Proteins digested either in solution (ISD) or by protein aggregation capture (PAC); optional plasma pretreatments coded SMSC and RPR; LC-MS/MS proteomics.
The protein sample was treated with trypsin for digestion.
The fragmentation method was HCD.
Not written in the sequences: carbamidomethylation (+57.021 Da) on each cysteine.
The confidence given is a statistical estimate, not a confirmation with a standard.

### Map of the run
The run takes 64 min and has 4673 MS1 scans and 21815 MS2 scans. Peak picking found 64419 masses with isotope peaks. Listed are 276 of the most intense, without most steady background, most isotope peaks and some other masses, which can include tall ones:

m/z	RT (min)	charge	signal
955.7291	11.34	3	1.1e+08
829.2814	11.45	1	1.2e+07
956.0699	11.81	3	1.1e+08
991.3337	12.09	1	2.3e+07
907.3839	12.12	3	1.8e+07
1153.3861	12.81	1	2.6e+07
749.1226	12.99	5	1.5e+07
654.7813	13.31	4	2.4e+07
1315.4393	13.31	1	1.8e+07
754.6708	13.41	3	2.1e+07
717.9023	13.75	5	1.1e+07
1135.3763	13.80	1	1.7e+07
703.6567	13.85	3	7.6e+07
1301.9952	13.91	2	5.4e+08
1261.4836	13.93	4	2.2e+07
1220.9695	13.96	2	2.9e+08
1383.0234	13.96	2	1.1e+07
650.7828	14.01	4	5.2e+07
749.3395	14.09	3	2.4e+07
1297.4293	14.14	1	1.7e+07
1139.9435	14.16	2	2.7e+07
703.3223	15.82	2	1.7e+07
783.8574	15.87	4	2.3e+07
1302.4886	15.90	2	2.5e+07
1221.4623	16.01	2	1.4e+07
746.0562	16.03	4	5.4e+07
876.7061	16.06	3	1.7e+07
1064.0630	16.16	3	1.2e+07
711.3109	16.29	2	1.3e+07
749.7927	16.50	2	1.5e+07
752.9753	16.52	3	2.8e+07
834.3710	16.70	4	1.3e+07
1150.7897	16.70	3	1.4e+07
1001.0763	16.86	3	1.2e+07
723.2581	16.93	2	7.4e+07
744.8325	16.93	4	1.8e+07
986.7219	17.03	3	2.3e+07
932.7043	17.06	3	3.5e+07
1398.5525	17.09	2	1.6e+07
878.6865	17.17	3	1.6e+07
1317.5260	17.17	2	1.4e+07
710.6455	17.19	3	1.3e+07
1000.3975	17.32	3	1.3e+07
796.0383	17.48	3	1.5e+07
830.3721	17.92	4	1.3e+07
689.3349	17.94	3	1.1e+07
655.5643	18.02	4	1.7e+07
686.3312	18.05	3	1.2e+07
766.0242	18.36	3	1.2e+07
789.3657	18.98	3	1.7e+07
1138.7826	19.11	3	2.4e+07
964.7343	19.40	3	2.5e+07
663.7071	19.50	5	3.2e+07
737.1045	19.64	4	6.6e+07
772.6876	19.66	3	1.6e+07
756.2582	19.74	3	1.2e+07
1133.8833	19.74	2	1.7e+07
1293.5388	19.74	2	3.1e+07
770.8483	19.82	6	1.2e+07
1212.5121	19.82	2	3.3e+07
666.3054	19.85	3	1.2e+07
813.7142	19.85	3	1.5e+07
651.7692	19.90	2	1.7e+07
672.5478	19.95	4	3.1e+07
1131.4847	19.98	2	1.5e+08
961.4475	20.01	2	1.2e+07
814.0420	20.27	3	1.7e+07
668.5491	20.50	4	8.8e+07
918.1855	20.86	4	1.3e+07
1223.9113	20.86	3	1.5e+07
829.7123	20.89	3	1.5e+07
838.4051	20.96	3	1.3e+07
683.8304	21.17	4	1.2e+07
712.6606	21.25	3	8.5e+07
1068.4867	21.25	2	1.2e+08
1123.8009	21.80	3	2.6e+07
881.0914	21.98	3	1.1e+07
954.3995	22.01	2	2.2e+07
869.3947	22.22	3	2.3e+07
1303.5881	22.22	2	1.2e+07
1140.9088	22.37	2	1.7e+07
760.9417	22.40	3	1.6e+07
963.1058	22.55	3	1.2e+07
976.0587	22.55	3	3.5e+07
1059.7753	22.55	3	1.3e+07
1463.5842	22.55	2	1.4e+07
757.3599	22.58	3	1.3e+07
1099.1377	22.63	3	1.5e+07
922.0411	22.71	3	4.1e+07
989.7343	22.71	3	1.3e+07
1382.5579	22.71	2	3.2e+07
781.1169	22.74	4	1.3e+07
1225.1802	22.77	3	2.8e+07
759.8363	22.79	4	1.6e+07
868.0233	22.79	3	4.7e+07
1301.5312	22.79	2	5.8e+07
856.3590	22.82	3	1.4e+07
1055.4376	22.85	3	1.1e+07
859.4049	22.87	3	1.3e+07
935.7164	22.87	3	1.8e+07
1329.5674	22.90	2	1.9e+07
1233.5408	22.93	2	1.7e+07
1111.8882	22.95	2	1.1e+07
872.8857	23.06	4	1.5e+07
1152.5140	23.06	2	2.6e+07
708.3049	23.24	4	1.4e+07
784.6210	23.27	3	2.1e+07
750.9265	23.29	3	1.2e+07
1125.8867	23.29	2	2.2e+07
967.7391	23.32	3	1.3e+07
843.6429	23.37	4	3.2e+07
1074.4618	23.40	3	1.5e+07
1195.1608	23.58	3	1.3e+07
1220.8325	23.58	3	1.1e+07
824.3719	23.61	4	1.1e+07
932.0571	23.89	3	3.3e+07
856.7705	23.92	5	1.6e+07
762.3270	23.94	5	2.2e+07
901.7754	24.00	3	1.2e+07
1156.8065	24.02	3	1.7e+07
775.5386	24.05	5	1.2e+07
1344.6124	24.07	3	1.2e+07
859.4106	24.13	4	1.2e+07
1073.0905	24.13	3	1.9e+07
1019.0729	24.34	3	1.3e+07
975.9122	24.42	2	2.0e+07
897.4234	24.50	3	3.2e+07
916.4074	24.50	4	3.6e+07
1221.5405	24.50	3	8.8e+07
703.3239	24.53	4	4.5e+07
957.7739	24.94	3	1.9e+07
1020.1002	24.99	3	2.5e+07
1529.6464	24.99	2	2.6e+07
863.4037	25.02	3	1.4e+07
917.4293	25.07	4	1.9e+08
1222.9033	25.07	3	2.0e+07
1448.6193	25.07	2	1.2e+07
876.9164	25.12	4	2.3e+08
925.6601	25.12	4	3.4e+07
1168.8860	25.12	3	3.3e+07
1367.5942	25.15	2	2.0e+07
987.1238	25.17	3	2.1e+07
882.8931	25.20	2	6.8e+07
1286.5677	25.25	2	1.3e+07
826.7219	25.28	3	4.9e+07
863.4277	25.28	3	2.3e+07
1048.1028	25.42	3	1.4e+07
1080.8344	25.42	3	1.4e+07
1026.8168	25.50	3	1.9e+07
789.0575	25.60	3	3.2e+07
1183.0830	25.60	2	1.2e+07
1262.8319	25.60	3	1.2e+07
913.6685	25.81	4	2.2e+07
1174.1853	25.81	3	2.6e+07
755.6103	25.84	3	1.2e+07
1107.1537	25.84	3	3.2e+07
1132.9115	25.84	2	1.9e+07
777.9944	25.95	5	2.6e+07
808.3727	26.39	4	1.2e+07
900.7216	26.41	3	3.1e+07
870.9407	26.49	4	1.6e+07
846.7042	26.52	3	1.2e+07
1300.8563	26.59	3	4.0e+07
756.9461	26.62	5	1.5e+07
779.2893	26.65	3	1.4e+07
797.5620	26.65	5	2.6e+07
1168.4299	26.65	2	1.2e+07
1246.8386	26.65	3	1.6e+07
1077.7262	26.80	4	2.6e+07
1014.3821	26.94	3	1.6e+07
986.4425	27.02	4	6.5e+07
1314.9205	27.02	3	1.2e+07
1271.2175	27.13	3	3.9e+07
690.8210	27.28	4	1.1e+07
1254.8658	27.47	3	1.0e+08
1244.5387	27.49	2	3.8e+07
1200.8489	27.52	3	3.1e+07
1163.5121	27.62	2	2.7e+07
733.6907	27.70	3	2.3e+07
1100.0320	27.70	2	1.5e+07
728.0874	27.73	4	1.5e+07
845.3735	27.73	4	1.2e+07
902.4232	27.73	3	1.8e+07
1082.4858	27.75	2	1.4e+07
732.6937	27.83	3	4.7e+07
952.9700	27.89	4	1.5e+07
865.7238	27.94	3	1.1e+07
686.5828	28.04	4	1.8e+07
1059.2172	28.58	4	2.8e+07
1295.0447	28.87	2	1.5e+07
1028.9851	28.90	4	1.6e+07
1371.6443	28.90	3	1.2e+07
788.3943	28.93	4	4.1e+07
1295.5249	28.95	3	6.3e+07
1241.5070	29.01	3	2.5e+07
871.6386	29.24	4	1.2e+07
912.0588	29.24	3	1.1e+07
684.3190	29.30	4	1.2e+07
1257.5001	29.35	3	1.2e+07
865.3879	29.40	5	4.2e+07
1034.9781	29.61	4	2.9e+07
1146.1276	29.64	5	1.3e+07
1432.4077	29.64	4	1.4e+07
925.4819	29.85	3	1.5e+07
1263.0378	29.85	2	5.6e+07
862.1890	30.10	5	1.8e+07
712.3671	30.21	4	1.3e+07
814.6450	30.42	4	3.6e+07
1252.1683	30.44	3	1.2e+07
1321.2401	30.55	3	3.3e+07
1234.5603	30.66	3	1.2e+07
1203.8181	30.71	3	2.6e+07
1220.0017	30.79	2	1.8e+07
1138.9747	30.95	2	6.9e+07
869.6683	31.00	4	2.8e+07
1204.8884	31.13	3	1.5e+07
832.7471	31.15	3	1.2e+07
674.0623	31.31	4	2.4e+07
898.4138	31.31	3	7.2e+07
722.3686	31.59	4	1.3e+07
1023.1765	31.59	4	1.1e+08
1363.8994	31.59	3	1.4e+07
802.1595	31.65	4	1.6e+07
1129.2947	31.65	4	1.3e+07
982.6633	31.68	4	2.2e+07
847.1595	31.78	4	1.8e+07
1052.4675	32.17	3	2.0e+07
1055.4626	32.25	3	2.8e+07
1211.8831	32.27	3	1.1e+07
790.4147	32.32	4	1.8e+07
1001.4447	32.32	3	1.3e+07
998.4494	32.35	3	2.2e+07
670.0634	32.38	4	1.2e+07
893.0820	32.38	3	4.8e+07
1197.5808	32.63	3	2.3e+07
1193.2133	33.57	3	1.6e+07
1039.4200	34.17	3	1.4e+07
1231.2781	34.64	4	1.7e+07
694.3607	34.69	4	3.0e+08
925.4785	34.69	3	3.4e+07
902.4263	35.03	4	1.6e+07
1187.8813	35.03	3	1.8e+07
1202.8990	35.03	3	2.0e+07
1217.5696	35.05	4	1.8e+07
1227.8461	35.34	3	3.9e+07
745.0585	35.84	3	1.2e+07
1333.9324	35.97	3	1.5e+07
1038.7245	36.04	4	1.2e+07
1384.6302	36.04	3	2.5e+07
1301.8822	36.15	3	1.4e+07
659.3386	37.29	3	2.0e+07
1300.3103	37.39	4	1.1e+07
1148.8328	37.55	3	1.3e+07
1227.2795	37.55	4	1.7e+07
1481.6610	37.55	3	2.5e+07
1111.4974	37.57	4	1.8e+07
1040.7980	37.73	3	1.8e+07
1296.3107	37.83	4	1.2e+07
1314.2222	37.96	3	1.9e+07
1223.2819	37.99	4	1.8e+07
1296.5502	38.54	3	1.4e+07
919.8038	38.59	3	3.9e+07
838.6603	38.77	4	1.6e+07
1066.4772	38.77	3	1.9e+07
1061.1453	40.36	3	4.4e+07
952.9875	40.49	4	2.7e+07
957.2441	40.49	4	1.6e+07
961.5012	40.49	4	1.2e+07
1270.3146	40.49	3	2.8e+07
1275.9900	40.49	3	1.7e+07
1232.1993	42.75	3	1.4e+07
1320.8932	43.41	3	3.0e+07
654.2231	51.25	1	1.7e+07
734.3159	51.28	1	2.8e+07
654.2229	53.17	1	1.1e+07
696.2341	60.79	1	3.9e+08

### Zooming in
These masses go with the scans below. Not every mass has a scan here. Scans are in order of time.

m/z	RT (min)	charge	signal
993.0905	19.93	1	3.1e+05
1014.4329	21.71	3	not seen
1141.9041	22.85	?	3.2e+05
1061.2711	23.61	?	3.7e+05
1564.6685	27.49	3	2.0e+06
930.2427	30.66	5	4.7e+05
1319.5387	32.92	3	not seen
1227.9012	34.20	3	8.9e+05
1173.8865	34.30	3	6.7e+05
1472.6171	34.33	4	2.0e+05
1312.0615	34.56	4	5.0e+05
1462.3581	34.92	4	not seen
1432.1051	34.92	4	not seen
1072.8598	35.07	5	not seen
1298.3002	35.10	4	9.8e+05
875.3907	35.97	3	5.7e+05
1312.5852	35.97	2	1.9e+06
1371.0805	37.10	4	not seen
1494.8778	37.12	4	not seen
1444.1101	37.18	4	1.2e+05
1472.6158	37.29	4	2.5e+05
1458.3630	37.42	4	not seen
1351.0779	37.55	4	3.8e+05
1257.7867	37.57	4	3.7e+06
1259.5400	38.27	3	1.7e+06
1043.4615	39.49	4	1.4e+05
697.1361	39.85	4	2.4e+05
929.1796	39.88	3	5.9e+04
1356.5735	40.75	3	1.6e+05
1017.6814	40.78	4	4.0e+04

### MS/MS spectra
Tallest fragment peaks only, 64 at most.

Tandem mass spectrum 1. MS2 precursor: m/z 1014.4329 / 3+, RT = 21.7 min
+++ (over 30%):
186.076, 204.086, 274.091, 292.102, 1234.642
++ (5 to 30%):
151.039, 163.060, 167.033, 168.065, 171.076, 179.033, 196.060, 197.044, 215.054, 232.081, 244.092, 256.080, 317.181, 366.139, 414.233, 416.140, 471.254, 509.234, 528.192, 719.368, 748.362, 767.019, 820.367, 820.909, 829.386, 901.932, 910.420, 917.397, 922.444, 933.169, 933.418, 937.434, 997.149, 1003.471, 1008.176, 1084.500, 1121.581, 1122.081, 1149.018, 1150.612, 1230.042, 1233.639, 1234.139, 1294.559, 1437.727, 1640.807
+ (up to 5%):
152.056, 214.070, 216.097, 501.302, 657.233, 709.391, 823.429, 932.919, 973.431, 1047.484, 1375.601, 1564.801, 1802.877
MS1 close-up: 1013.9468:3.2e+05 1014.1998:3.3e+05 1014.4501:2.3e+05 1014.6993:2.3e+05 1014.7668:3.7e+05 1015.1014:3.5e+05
Potential peptides: unidentified

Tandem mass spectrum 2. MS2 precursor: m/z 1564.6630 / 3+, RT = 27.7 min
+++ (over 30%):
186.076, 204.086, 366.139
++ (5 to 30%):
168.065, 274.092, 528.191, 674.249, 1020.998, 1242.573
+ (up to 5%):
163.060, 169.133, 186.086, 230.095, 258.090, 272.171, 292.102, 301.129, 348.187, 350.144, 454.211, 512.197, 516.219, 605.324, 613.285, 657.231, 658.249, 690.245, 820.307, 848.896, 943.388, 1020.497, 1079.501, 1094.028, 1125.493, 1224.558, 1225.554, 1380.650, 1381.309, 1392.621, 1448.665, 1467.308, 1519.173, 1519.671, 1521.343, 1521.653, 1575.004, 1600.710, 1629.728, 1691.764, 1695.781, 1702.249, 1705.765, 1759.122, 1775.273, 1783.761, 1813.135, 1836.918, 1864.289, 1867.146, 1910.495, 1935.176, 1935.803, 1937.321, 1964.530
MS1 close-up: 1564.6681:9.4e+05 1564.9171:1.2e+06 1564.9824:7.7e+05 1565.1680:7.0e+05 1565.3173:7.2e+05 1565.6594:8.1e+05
Potential peptides: none found

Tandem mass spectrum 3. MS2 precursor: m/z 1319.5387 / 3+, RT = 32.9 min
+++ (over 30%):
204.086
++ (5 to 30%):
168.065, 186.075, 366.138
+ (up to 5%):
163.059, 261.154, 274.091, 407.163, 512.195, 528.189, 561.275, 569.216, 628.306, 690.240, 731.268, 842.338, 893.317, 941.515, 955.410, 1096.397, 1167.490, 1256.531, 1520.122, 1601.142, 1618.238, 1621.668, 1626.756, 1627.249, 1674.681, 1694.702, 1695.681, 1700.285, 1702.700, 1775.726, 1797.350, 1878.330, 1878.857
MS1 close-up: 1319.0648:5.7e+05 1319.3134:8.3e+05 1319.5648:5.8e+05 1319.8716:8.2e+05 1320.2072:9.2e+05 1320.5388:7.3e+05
Potential peptides: no reliable match

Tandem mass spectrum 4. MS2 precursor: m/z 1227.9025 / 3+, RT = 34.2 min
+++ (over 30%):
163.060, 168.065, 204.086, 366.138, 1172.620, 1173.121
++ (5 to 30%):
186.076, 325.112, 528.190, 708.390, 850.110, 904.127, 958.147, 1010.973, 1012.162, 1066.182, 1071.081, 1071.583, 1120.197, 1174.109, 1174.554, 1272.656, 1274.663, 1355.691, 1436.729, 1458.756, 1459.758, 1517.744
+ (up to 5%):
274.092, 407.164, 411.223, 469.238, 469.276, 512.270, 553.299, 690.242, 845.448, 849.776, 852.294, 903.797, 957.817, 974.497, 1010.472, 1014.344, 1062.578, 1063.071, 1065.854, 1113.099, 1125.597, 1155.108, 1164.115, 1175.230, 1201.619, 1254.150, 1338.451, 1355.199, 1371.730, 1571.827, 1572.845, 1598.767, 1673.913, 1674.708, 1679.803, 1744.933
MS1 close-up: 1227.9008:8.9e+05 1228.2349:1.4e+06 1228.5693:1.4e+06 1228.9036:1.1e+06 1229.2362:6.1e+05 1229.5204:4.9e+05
Potential peptides:
1) GILNATISVAEINHPVTTYK with an N-glycan of about 1541 Da, composition not settled: strong, 90%
Marked peaks:
* 168.065 = HexNAc-2H2O
* 186.076 = HexNAc-H2O
* 204.086 = HexNAc
* 366.138 = HexHexNAc
* 411.223 = y3
* 469.276 = b5
* 512.270 = y4
* 528.190 = Hex2HexNAc
* 553.299 = b6-NH3
* 708.390 = y6
* 845.448 = y7
* 849.776 = Y2^3
* 850.110 = Y2^3+i
* 903.797 = Y3^3
* 957.817 = Y4^3
* 1071.081 = Y0^2
* 1071.583 = Y0^2+i
* 1172.620 = Y1^2
* 1173.121 = Y1^2+i
* 1201.619 = y10
* 1272.656 = y11
* 1371.730 = y12
* 1458.756 = y13
* 1459.758 = y13+i
* 1571.827 = y14

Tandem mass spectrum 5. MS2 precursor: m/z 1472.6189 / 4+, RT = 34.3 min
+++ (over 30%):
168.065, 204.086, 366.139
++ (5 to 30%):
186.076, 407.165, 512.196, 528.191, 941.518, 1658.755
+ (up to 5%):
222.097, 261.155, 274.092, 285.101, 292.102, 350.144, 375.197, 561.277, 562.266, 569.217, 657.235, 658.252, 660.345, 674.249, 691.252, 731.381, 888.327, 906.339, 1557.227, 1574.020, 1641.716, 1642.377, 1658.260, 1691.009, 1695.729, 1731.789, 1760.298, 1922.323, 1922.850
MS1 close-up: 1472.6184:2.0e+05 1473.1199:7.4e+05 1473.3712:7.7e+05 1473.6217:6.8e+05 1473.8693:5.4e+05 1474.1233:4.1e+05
Potential peptides: unidentified

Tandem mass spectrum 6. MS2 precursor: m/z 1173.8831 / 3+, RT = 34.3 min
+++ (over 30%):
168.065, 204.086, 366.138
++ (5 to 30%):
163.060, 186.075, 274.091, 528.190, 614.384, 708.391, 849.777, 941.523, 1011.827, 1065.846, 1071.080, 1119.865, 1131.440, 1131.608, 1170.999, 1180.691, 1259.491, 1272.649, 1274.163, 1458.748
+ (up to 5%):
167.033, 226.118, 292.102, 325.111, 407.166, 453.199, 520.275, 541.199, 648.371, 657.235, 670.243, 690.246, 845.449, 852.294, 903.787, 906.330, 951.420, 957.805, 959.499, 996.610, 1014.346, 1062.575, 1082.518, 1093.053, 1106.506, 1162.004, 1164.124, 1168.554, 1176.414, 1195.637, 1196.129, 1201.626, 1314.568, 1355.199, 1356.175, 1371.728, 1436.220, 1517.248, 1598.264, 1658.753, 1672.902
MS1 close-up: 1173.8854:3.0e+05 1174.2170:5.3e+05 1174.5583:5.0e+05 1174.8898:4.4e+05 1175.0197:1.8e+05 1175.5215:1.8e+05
Potential peptides:
1) GILNATISVAEINHPVTTYK, glycosylated (about 1378 Da of glycan, composition uncertain): strong, 90%
Marked peaks:
* 168.065 = HexNAc-2H2O
* 186.075 = HexNAc-H2O
* 204.086 = HexNAc
* 366.138 = HexHexNAc
* 528.190 = Hex2HexNAc
* 708.391 = y6
* 845.449 = y7
* 849.777 = Y2^3
* 903.787 = Y3^3
* 957.805 = Y4^3
* 959.499 = y8
* 1011.827 = Y5^3
* 1071.080 = Y0^2
* 1201.626 = y10
* 1272.649 = y11
* 1274.163 = Y2^2
* 1355.199 = Y3^2
* 1371.728 = y12
* 1436.220 = Y4^2
* 1458.748 = y13
* 1517.248 = Y5^2
* 1672.902 = y15

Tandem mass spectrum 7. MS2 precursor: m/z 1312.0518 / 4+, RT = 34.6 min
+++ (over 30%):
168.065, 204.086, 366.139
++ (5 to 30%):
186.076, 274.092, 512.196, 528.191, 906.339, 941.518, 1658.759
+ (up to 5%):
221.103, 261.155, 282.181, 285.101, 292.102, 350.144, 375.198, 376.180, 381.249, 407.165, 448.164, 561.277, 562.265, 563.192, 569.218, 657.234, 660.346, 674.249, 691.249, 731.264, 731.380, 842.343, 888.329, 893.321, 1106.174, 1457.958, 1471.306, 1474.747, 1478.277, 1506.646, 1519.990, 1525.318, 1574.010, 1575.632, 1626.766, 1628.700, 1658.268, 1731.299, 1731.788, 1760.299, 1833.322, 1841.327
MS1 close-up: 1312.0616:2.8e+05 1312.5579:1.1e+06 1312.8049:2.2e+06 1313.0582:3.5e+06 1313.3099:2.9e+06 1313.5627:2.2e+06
Potential peptides: unidentified

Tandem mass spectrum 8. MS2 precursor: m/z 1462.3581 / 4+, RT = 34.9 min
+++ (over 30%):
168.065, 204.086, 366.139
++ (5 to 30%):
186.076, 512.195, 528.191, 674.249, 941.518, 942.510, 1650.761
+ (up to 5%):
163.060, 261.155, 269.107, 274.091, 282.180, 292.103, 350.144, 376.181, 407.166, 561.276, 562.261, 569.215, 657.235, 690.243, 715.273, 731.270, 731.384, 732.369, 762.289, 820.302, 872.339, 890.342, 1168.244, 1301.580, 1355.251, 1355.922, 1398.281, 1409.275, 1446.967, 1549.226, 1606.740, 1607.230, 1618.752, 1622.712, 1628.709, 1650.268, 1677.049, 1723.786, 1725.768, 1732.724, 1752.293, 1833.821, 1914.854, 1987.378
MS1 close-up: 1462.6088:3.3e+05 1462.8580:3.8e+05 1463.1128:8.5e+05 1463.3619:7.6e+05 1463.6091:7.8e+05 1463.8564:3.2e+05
Potential peptides: no confident match

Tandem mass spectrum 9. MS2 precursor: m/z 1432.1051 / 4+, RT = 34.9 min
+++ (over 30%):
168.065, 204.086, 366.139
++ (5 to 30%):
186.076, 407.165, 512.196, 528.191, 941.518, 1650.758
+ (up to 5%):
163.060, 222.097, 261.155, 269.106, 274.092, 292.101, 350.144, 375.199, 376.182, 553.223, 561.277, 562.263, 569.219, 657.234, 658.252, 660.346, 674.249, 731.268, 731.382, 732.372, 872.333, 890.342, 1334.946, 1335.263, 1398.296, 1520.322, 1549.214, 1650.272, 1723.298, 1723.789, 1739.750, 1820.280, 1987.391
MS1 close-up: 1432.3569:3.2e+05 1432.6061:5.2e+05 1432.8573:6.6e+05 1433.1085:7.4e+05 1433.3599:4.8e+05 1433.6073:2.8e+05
Potential peptides:
1) MHYDQSQPPYYN[Glycan:HexNAc6Hex6Fuc1NeuAc1]VTAM[Oxidation]NVPIAVWNGGK picked at isotope +1: strong, 90%
Marked peaks:
* 168.065 = HexNAc-2H2O
* 186.076 = HexNAc-H2O
* 204.086 = HexNAc
* 261.155 = y3
* 269.106 = b2
* 274.092 = NeuAc-H2O
* 292.101 = NeuAc
* 366.139 = HexHexNAc
* 375.199 = y4
* 512.196 = HexHexNAcFuc
* 528.191 = Hex2HexNAc
* 561.277 = y5
* 657.234 = HexHexNAcNeuAc
* 660.346 = y6
* 731.382 = y7
* 872.333 = b7-H2O
* 890.342 = b7
* 941.518 = y9
* 1650.272 = Y1^2
* 1723.298 = Y1+Fuc^2
* 1723.789 = Y1+Fuc^2+i

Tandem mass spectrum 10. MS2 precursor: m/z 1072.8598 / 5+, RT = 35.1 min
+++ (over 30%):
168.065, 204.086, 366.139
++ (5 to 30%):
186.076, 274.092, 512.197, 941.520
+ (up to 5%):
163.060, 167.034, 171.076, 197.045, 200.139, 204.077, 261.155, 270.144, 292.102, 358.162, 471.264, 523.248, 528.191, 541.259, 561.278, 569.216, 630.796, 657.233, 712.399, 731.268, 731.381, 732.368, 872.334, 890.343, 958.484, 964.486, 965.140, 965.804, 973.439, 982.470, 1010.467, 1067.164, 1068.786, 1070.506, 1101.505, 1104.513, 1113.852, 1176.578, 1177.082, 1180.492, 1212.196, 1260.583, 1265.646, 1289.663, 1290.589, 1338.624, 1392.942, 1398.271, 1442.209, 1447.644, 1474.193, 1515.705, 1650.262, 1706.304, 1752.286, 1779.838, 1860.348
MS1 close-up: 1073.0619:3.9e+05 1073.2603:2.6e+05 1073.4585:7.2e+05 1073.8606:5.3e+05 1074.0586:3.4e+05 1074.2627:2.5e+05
Potential peptides: unidentified

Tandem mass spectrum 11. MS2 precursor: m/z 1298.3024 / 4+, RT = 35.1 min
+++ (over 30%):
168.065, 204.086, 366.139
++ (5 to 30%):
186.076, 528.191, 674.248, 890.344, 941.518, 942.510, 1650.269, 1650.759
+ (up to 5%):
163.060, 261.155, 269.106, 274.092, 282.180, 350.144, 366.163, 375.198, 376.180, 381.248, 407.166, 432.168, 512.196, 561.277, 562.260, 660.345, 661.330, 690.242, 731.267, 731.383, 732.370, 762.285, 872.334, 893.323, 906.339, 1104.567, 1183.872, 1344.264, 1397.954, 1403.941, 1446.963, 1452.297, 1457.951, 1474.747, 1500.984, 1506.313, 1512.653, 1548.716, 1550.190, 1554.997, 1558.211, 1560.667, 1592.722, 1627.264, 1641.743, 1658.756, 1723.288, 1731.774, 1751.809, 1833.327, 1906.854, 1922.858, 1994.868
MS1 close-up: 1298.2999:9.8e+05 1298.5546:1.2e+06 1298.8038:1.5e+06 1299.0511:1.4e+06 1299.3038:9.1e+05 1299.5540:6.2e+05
Potential peptides:
1) MHYDQSQPPYYN[Glycan:HexNAc4Hex7Fuc1]VTAM[Oxidation]NVPIAVWNGGK picked at isotope +1: strong, 90%
Marked peaks:
* 168.065 = HexNAc-2H2O
* 186.076 = HexNAc-H2O
* 204.086 = HexNAc
* 261.155 = y3
* 269.106 = b2
* 282.180 = internal-PIA
* 366.139 = HexHexNAc
* 375.198 = y4
* 381.248 = internal-VPIA
* 432.168 = b3
* 512.196 = HexHexNAcFuc
* 528.191 = Hex2HexNAc
* 561.277 = y5
* 660.345 = y6
* 731.383 = y7
* 762.285 = b6
* 872.334 = b7-H2O
* 890.344 = b7
* 941.518 = y9
* 1548.716 = Y0^2
* 1650.269 = Y1^2
* 1650.759 = Y1^2+i
* 1723.288 = Y1+Fuc^2
* 1751.809 = Y2^2
* 1994.868 = Y5^2

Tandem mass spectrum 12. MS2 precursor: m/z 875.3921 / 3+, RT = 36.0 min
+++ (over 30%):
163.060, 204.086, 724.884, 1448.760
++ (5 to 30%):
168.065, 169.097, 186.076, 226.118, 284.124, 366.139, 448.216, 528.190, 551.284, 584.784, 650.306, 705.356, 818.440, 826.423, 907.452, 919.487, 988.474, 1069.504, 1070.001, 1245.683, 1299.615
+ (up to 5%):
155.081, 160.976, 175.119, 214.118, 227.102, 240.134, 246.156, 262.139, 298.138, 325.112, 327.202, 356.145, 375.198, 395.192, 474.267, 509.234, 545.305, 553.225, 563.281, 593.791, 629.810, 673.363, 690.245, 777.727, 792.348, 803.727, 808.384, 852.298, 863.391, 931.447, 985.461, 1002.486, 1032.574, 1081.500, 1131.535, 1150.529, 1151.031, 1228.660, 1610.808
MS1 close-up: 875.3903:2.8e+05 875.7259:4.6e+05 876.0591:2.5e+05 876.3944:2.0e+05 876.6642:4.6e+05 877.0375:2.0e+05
Potential peptides:
1) VN[Glycan:HexNAc2Hex6]LTLGSIWDK: strong, 90%
Marked peaks:
* 168.065 = HexNAc-2H2O
* 186.076 = HexNAc-H2O
* 204.086 = HexNAc
* 214.118 = b2
* 262.139 = y2
* 327.202 = b3
* 366.139 = HexHexNAc
* 448.216 = y3
* 528.190 = Hex2HexNAc
* 551.284 = Y2^3
* 705.356 = y6
* 724.884 = Y1^2
* 818.440 = y7
* 826.423 = Y2^2
* 907.452 = Y3^2
* 919.487 = y8
* 988.474 = Y4^2
* 1032.574 = y9
* 1069.504 = Y5^2
* 1070.001 = Y5^2+i
* 1245.683 = Y0
* 1448.760 = Y1

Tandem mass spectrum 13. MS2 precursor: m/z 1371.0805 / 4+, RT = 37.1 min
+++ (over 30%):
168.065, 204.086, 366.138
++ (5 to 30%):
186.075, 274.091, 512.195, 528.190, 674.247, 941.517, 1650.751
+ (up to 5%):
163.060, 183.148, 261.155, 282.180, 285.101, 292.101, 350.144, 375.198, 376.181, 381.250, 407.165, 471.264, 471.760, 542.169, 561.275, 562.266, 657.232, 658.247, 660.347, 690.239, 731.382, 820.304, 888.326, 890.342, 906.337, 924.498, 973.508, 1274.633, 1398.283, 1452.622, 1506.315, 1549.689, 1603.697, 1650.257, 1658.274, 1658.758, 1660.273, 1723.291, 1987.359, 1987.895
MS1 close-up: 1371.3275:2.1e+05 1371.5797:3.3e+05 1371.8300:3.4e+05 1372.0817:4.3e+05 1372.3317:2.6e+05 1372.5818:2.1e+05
Potential peptides:
1) M[Oxidation]HYDQSQPPYYN[Glycan:HexNAc4Hex7Fuc1NeuAc1]VTAMNVPIAVWNGGK picked at isotope +1: strong, 90%
Marked peaks:
* 168.065 = HexNAc-2H2O
* 186.075 = HexNAc-H2O
* 204.086 = HexNAc
* 261.155 = y3
* 274.091 = NeuAc-H2O
* 282.180 = internal-PIA
* 285.101 = b2
* 292.101 = NeuAc
* 366.138 = HexHexNAc
* 375.198 = y4
* 381.250 = internal-VPIA
* 471.264 = y9^2
* 512.195 = HexHexNAcFuc
* 528.190 = Hex2HexNAc
* 561.275 = y5
* 657.232 = HexHexNAcNeuAc
* 660.347 = y6
* 731.382 = y7
* 888.326 = b7-H2O
* 906.337 = b7
* 924.498 = y9-NH3
* 941.517 = y9
* 1650.257 = Y1^2
* 1650.751 = Y1^2+i
* 1723.291 = Y1+Fuc^2

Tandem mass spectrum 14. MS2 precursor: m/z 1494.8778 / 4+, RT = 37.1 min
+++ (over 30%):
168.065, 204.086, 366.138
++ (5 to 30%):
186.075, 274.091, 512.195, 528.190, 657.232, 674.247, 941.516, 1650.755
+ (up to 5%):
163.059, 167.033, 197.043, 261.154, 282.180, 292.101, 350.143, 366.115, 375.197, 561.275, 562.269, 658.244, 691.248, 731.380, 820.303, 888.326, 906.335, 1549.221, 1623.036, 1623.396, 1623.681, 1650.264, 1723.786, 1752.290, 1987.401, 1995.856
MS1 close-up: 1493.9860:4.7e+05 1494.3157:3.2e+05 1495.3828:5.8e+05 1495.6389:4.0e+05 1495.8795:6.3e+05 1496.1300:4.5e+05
Potential peptides: not identified

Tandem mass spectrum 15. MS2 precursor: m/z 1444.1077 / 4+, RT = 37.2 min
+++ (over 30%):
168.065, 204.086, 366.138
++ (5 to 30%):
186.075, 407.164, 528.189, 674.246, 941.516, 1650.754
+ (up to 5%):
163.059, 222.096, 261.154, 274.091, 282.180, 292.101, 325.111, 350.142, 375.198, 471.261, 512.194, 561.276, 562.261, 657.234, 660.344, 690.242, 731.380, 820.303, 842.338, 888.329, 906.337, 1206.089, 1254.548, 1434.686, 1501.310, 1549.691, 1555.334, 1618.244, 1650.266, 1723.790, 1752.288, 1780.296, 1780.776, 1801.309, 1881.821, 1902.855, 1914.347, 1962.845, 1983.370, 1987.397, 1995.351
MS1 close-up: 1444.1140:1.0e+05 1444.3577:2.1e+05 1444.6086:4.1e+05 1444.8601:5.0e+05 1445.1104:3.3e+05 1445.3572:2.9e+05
Potential peptides: no confident match

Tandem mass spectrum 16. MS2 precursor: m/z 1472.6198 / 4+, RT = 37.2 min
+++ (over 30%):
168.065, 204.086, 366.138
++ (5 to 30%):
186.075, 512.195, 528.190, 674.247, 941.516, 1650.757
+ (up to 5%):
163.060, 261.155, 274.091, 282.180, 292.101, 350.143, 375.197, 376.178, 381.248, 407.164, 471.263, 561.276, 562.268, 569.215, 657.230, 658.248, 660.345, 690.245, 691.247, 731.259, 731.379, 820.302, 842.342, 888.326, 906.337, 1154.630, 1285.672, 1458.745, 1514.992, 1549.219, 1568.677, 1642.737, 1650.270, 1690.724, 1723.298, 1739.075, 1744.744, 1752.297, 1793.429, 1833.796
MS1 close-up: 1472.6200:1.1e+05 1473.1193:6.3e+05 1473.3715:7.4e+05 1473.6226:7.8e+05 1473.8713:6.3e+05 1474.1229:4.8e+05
Potential peptides: no confident match

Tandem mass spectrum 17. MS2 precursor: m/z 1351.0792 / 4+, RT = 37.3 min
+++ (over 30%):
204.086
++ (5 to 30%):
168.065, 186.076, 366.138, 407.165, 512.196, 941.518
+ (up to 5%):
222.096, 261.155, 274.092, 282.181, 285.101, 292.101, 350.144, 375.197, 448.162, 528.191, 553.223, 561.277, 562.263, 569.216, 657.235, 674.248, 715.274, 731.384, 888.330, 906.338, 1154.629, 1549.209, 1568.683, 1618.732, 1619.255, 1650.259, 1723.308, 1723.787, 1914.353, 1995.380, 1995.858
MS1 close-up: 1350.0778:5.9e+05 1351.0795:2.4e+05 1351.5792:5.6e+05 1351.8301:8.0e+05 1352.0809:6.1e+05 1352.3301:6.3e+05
Potential peptides: unidentified

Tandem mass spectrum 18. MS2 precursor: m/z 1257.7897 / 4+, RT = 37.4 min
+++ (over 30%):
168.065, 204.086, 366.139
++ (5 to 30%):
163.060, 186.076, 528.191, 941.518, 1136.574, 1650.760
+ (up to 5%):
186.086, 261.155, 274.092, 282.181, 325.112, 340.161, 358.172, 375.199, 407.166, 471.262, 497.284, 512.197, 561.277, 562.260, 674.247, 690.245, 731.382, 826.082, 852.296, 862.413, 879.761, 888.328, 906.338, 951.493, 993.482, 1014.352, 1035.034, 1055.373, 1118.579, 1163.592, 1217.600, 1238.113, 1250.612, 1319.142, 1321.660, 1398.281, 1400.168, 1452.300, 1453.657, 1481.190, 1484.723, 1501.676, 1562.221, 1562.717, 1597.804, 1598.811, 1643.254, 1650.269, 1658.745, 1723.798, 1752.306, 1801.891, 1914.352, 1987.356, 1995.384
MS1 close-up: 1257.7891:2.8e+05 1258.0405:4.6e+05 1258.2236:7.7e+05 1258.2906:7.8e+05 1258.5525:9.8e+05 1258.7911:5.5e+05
Potential peptides: no confident match

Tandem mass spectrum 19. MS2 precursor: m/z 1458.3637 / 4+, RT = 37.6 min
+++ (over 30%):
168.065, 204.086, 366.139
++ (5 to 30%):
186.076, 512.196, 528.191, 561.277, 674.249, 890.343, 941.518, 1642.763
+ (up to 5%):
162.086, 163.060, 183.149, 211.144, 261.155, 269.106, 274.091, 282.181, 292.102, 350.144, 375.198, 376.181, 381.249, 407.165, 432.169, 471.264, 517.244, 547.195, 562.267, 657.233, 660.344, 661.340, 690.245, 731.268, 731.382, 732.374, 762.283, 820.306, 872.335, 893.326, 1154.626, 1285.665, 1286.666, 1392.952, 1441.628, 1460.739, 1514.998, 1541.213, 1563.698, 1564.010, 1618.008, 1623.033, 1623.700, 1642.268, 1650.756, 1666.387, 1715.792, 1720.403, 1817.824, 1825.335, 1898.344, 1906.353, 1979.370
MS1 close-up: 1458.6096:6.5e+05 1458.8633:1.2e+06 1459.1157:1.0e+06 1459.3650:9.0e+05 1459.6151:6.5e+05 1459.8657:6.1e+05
Potential peptides: no peptide assigned

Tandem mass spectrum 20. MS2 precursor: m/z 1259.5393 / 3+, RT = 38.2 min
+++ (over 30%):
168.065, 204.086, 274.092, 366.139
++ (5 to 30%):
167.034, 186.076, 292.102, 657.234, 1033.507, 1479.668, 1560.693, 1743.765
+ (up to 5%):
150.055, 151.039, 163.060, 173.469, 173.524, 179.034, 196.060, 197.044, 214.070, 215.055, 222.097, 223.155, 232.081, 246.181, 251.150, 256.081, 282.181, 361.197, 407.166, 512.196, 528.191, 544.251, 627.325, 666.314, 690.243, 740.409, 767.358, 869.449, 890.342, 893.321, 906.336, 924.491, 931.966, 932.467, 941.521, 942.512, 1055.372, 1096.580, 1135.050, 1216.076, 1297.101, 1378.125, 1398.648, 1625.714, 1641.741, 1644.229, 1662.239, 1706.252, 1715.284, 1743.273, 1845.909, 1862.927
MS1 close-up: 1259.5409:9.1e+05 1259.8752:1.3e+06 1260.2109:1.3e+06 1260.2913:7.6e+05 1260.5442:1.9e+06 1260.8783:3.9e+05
Potential peptides:
1) HLQTFLENITSSMDVK with an N-glycan of about 1914 Da, composition not settled: strong, 90%
Marked peaks:
* 168.065 = HexNAc-2H2O
* 186.076 = HexNAc-H2O
* 204.086 = HexNAc
* 223.155 = a2
* 246.181 = y2
* 251.150 = b2
* 274.092 = NeuAc-H2O
* 292.102 = NeuAc
* 361.197 = b3-H2O
* 366.139 = HexHexNAc
* 528.191 = Hex2HexNAc
* 627.325 = b5
* 657.234 = HexHexNAcNeuAc
* 666.314 = y6
* 740.409 = b6
* 767.358 = y7
* 869.449 = b7
* 931.966 = Y0^2
* 932.467 = Y0^2+i
* 1033.507 = Y1^2
* 1096.580 = b9
* 1135.050 = Y2^2
* 1216.076 = Y3^2
* 1297.101 = Y4^2
* 1378.125 = Y5^2
* 1862.927 = Y0

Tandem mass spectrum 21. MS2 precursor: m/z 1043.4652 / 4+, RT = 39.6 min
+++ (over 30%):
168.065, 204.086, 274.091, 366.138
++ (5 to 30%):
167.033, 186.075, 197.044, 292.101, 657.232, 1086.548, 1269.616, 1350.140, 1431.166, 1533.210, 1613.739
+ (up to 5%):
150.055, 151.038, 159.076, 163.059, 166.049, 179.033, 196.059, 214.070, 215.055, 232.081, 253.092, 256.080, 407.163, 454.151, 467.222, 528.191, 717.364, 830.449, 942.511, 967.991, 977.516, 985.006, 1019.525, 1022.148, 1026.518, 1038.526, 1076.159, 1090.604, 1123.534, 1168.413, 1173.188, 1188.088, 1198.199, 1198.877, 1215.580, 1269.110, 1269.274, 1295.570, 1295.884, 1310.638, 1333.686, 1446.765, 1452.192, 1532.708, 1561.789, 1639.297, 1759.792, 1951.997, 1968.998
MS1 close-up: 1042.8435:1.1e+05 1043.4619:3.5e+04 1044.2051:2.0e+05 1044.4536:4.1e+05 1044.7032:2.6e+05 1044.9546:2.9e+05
Potential peptides:
1) TIHDLHLFIENIDFNK with an N-glycan of about 2200 Da, composition not settled, taking the precursor as the M+2 isotope peak: strong, 90%
Marked peaks:
* 168.065 = HexNAc-2H2O
* 186.075 = HexNAc-H2O
* 204.086 = HexNAc
* 253.092 = internal-HD
* 366.138 = HexHexNAc
* 467.222 = b4
* 528.191 = Hex2HexNAc
* 717.364 = b6
* 830.449 = b7
* 977.516 = b8
* 985.006 = Y0^2
* 1086.548 = Y1^2
* 1090.604 = b9
* 1188.088 = Y2^2
* 1269.110 = Y3^2
* 1269.616 = Y3^2+i
* 1333.686 = b11
* 1350.140 = Y4^2
* 1431.166 = Y5^2
* 1446.765 = b12
* 1561.789 = b13
* 1968.998 = Y0

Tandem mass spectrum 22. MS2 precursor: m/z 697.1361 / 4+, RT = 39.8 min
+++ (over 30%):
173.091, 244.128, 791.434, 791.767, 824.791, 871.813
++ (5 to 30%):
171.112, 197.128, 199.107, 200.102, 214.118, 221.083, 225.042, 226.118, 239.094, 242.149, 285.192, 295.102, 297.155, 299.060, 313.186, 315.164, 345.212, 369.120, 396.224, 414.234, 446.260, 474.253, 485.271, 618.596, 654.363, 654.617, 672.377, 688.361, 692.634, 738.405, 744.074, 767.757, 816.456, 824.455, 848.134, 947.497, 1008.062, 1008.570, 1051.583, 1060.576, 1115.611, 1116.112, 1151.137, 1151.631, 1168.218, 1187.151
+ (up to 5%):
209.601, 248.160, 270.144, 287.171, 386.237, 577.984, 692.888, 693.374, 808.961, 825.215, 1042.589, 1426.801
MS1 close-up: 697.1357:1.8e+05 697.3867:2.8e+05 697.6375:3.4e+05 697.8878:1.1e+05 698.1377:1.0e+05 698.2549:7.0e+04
Potential peptides:
1) TAAAVAAQSGILDRTISVIMKNQTPTK: very strong, 99%
Marked peaks:
* 171.112 = internal-AV
* 173.091 = b2
* 199.107 = internal-TP
* 200.102 = internal-AQ
* 214.118 = internal-AAA
* 226.118 = b3-H2O
* 242.149 = internal-AAV
* 244.128 = b3
* 248.160 = y2
* 287.171 = a4
* 297.155 = b4-H2O
* 313.186 = internal-AAAV
* 315.164 = b4
* 345.212 = y3
* 386.237 = a5
* 396.224 = b5-H2O
* 414.234 = b5
* 446.260 = y4
* 474.253 = y8^2
* 485.271 = b6
* 577.984 = y15^3
* 672.377 = y18^3
* 688.361 = y6
* 692.634 = precursor-H2O^4
* 692.888 = precursor-H2O^4+i
* 744.074 = y20^3
* 767.757 = y21^3
* 791.434 = y22^3
* 791.767 = y22^3+i
* 808.961 = y14^2
* 816.456 = y7
* 824.455 = y23^3
* 824.791 = y23^3+i
* 848.134 = y24^3
* 871.813 = y25^3
* 947.497 = y8
* 1008.062 = y18^2
* 1008.570 = y18^2+i
* 1051.583 = y19^2
* 1060.576 = y9
* 1115.611 = y20^2
* 1116.112 = y20^2+i
* 1151.137 = y21^2
* 1151.631 = y21^2+i

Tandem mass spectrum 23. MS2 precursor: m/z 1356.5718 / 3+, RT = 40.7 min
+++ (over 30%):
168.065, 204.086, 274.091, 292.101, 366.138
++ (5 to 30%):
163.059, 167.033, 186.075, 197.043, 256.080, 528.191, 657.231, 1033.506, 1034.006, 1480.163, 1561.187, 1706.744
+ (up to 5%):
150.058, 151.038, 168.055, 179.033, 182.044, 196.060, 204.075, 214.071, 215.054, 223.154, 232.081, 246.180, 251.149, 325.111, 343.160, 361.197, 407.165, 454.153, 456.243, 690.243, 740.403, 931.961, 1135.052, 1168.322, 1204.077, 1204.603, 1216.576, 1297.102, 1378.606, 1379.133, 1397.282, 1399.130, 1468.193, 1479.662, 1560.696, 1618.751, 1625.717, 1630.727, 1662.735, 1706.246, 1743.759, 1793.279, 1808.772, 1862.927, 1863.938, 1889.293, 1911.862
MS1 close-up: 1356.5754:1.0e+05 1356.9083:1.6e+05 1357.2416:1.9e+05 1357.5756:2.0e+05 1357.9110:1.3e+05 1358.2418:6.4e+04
Potential peptides:
1) HLQTFLEN[Glycan:HexNAc4Hex5NeuAc2]ITSSMDVK: strong, 90%
Marked peaks:
* 168.065 = HexNAc-2H2O
* 186.075 = HexNAc-H2O
* 204.086 = HexNAc
* 223.154 = a2
* 246.180 = y2
* 251.149 = b2
* 274.091 = NeuAc-H2O
* 292.101 = NeuAc
* 361.197 = b3-H2O
* 366.138 = HexHexNAc
* 528.191 = Hex2HexNAc
* 657.231 = HexHexNAcNeuAc
* 740.403 = b6
* 931.961 = Y0^2
* 1033.506 = Y1^2
* 1034.006 = Y1^2+i
* 1135.052 = Y2^2
* 1297.102 = Y4^2
* 1862.927 = Y0
* 1863.938 = Y0+i

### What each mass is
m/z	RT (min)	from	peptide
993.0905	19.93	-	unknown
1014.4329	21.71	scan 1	unknown
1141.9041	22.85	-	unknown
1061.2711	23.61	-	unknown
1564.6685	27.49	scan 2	unknown
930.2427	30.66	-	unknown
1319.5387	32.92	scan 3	unknown
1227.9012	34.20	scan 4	GILNATISVAEINHPVTTYK carrying about 1541 Da of N-glycan of unsettled composition
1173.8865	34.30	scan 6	GILNATISVAEINHPVTTYK carrying about 1378 Da of N-glycan of unsettled composition
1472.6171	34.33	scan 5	unknown
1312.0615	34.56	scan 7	unknown
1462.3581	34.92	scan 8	unknown
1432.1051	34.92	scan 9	MHYDQSQPPYYN[Glycan:HexNAc6Hex6Fuc1NeuAc1]VTAM[Oxidation]NVPIAVWNGGK picked at isotope +1
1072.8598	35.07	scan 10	unknown
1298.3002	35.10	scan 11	MHYDQSQPPYYN[Glycan:HexNAc4Hex7Fuc1]VTAM[Oxidation]NVPIAVWNGGK picked at isotope +1
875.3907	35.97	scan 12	VN[Glycan:HexNAc2Hex6]LTLGSIWDK
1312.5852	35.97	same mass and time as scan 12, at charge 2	VN[Glycan:HexNAc2Hex6]LTLGSIWDK
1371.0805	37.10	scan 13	M[Oxidation]HYDQSQPPYYN[Glycan:HexNAc4Hex7Fuc1NeuAc1]VTAMNVPIAVWNGGK picked at isotope +1
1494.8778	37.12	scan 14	unknown
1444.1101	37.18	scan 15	unknown
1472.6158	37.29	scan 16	unknown
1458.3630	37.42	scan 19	unknown
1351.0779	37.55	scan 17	unknown
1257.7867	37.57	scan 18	unknown
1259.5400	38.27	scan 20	HLQTFLENITSSMDVK, glycosylated (about 1914 Da of glycan, composition uncertain)
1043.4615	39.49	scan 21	TIHDLHLFIENIDFNK, glycosylated (about 2200 Da of glycan, composition uncertain), taking the precursor as the M+2 isotope peak
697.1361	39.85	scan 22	TAAAVAAQSGILDRTISVIMKNQTPTK
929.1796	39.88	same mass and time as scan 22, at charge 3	TAAAVAAQSGILDRTISVIMKNQTPTK
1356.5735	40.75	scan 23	HLQTFLEN[Glycan:HexNAc4Hex5NeuAc2]ITSSMDVK
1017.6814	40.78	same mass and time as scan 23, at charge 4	HLQTFLEN[Glycan:HexNAc4Hex5NeuAc2]ITSSMDVK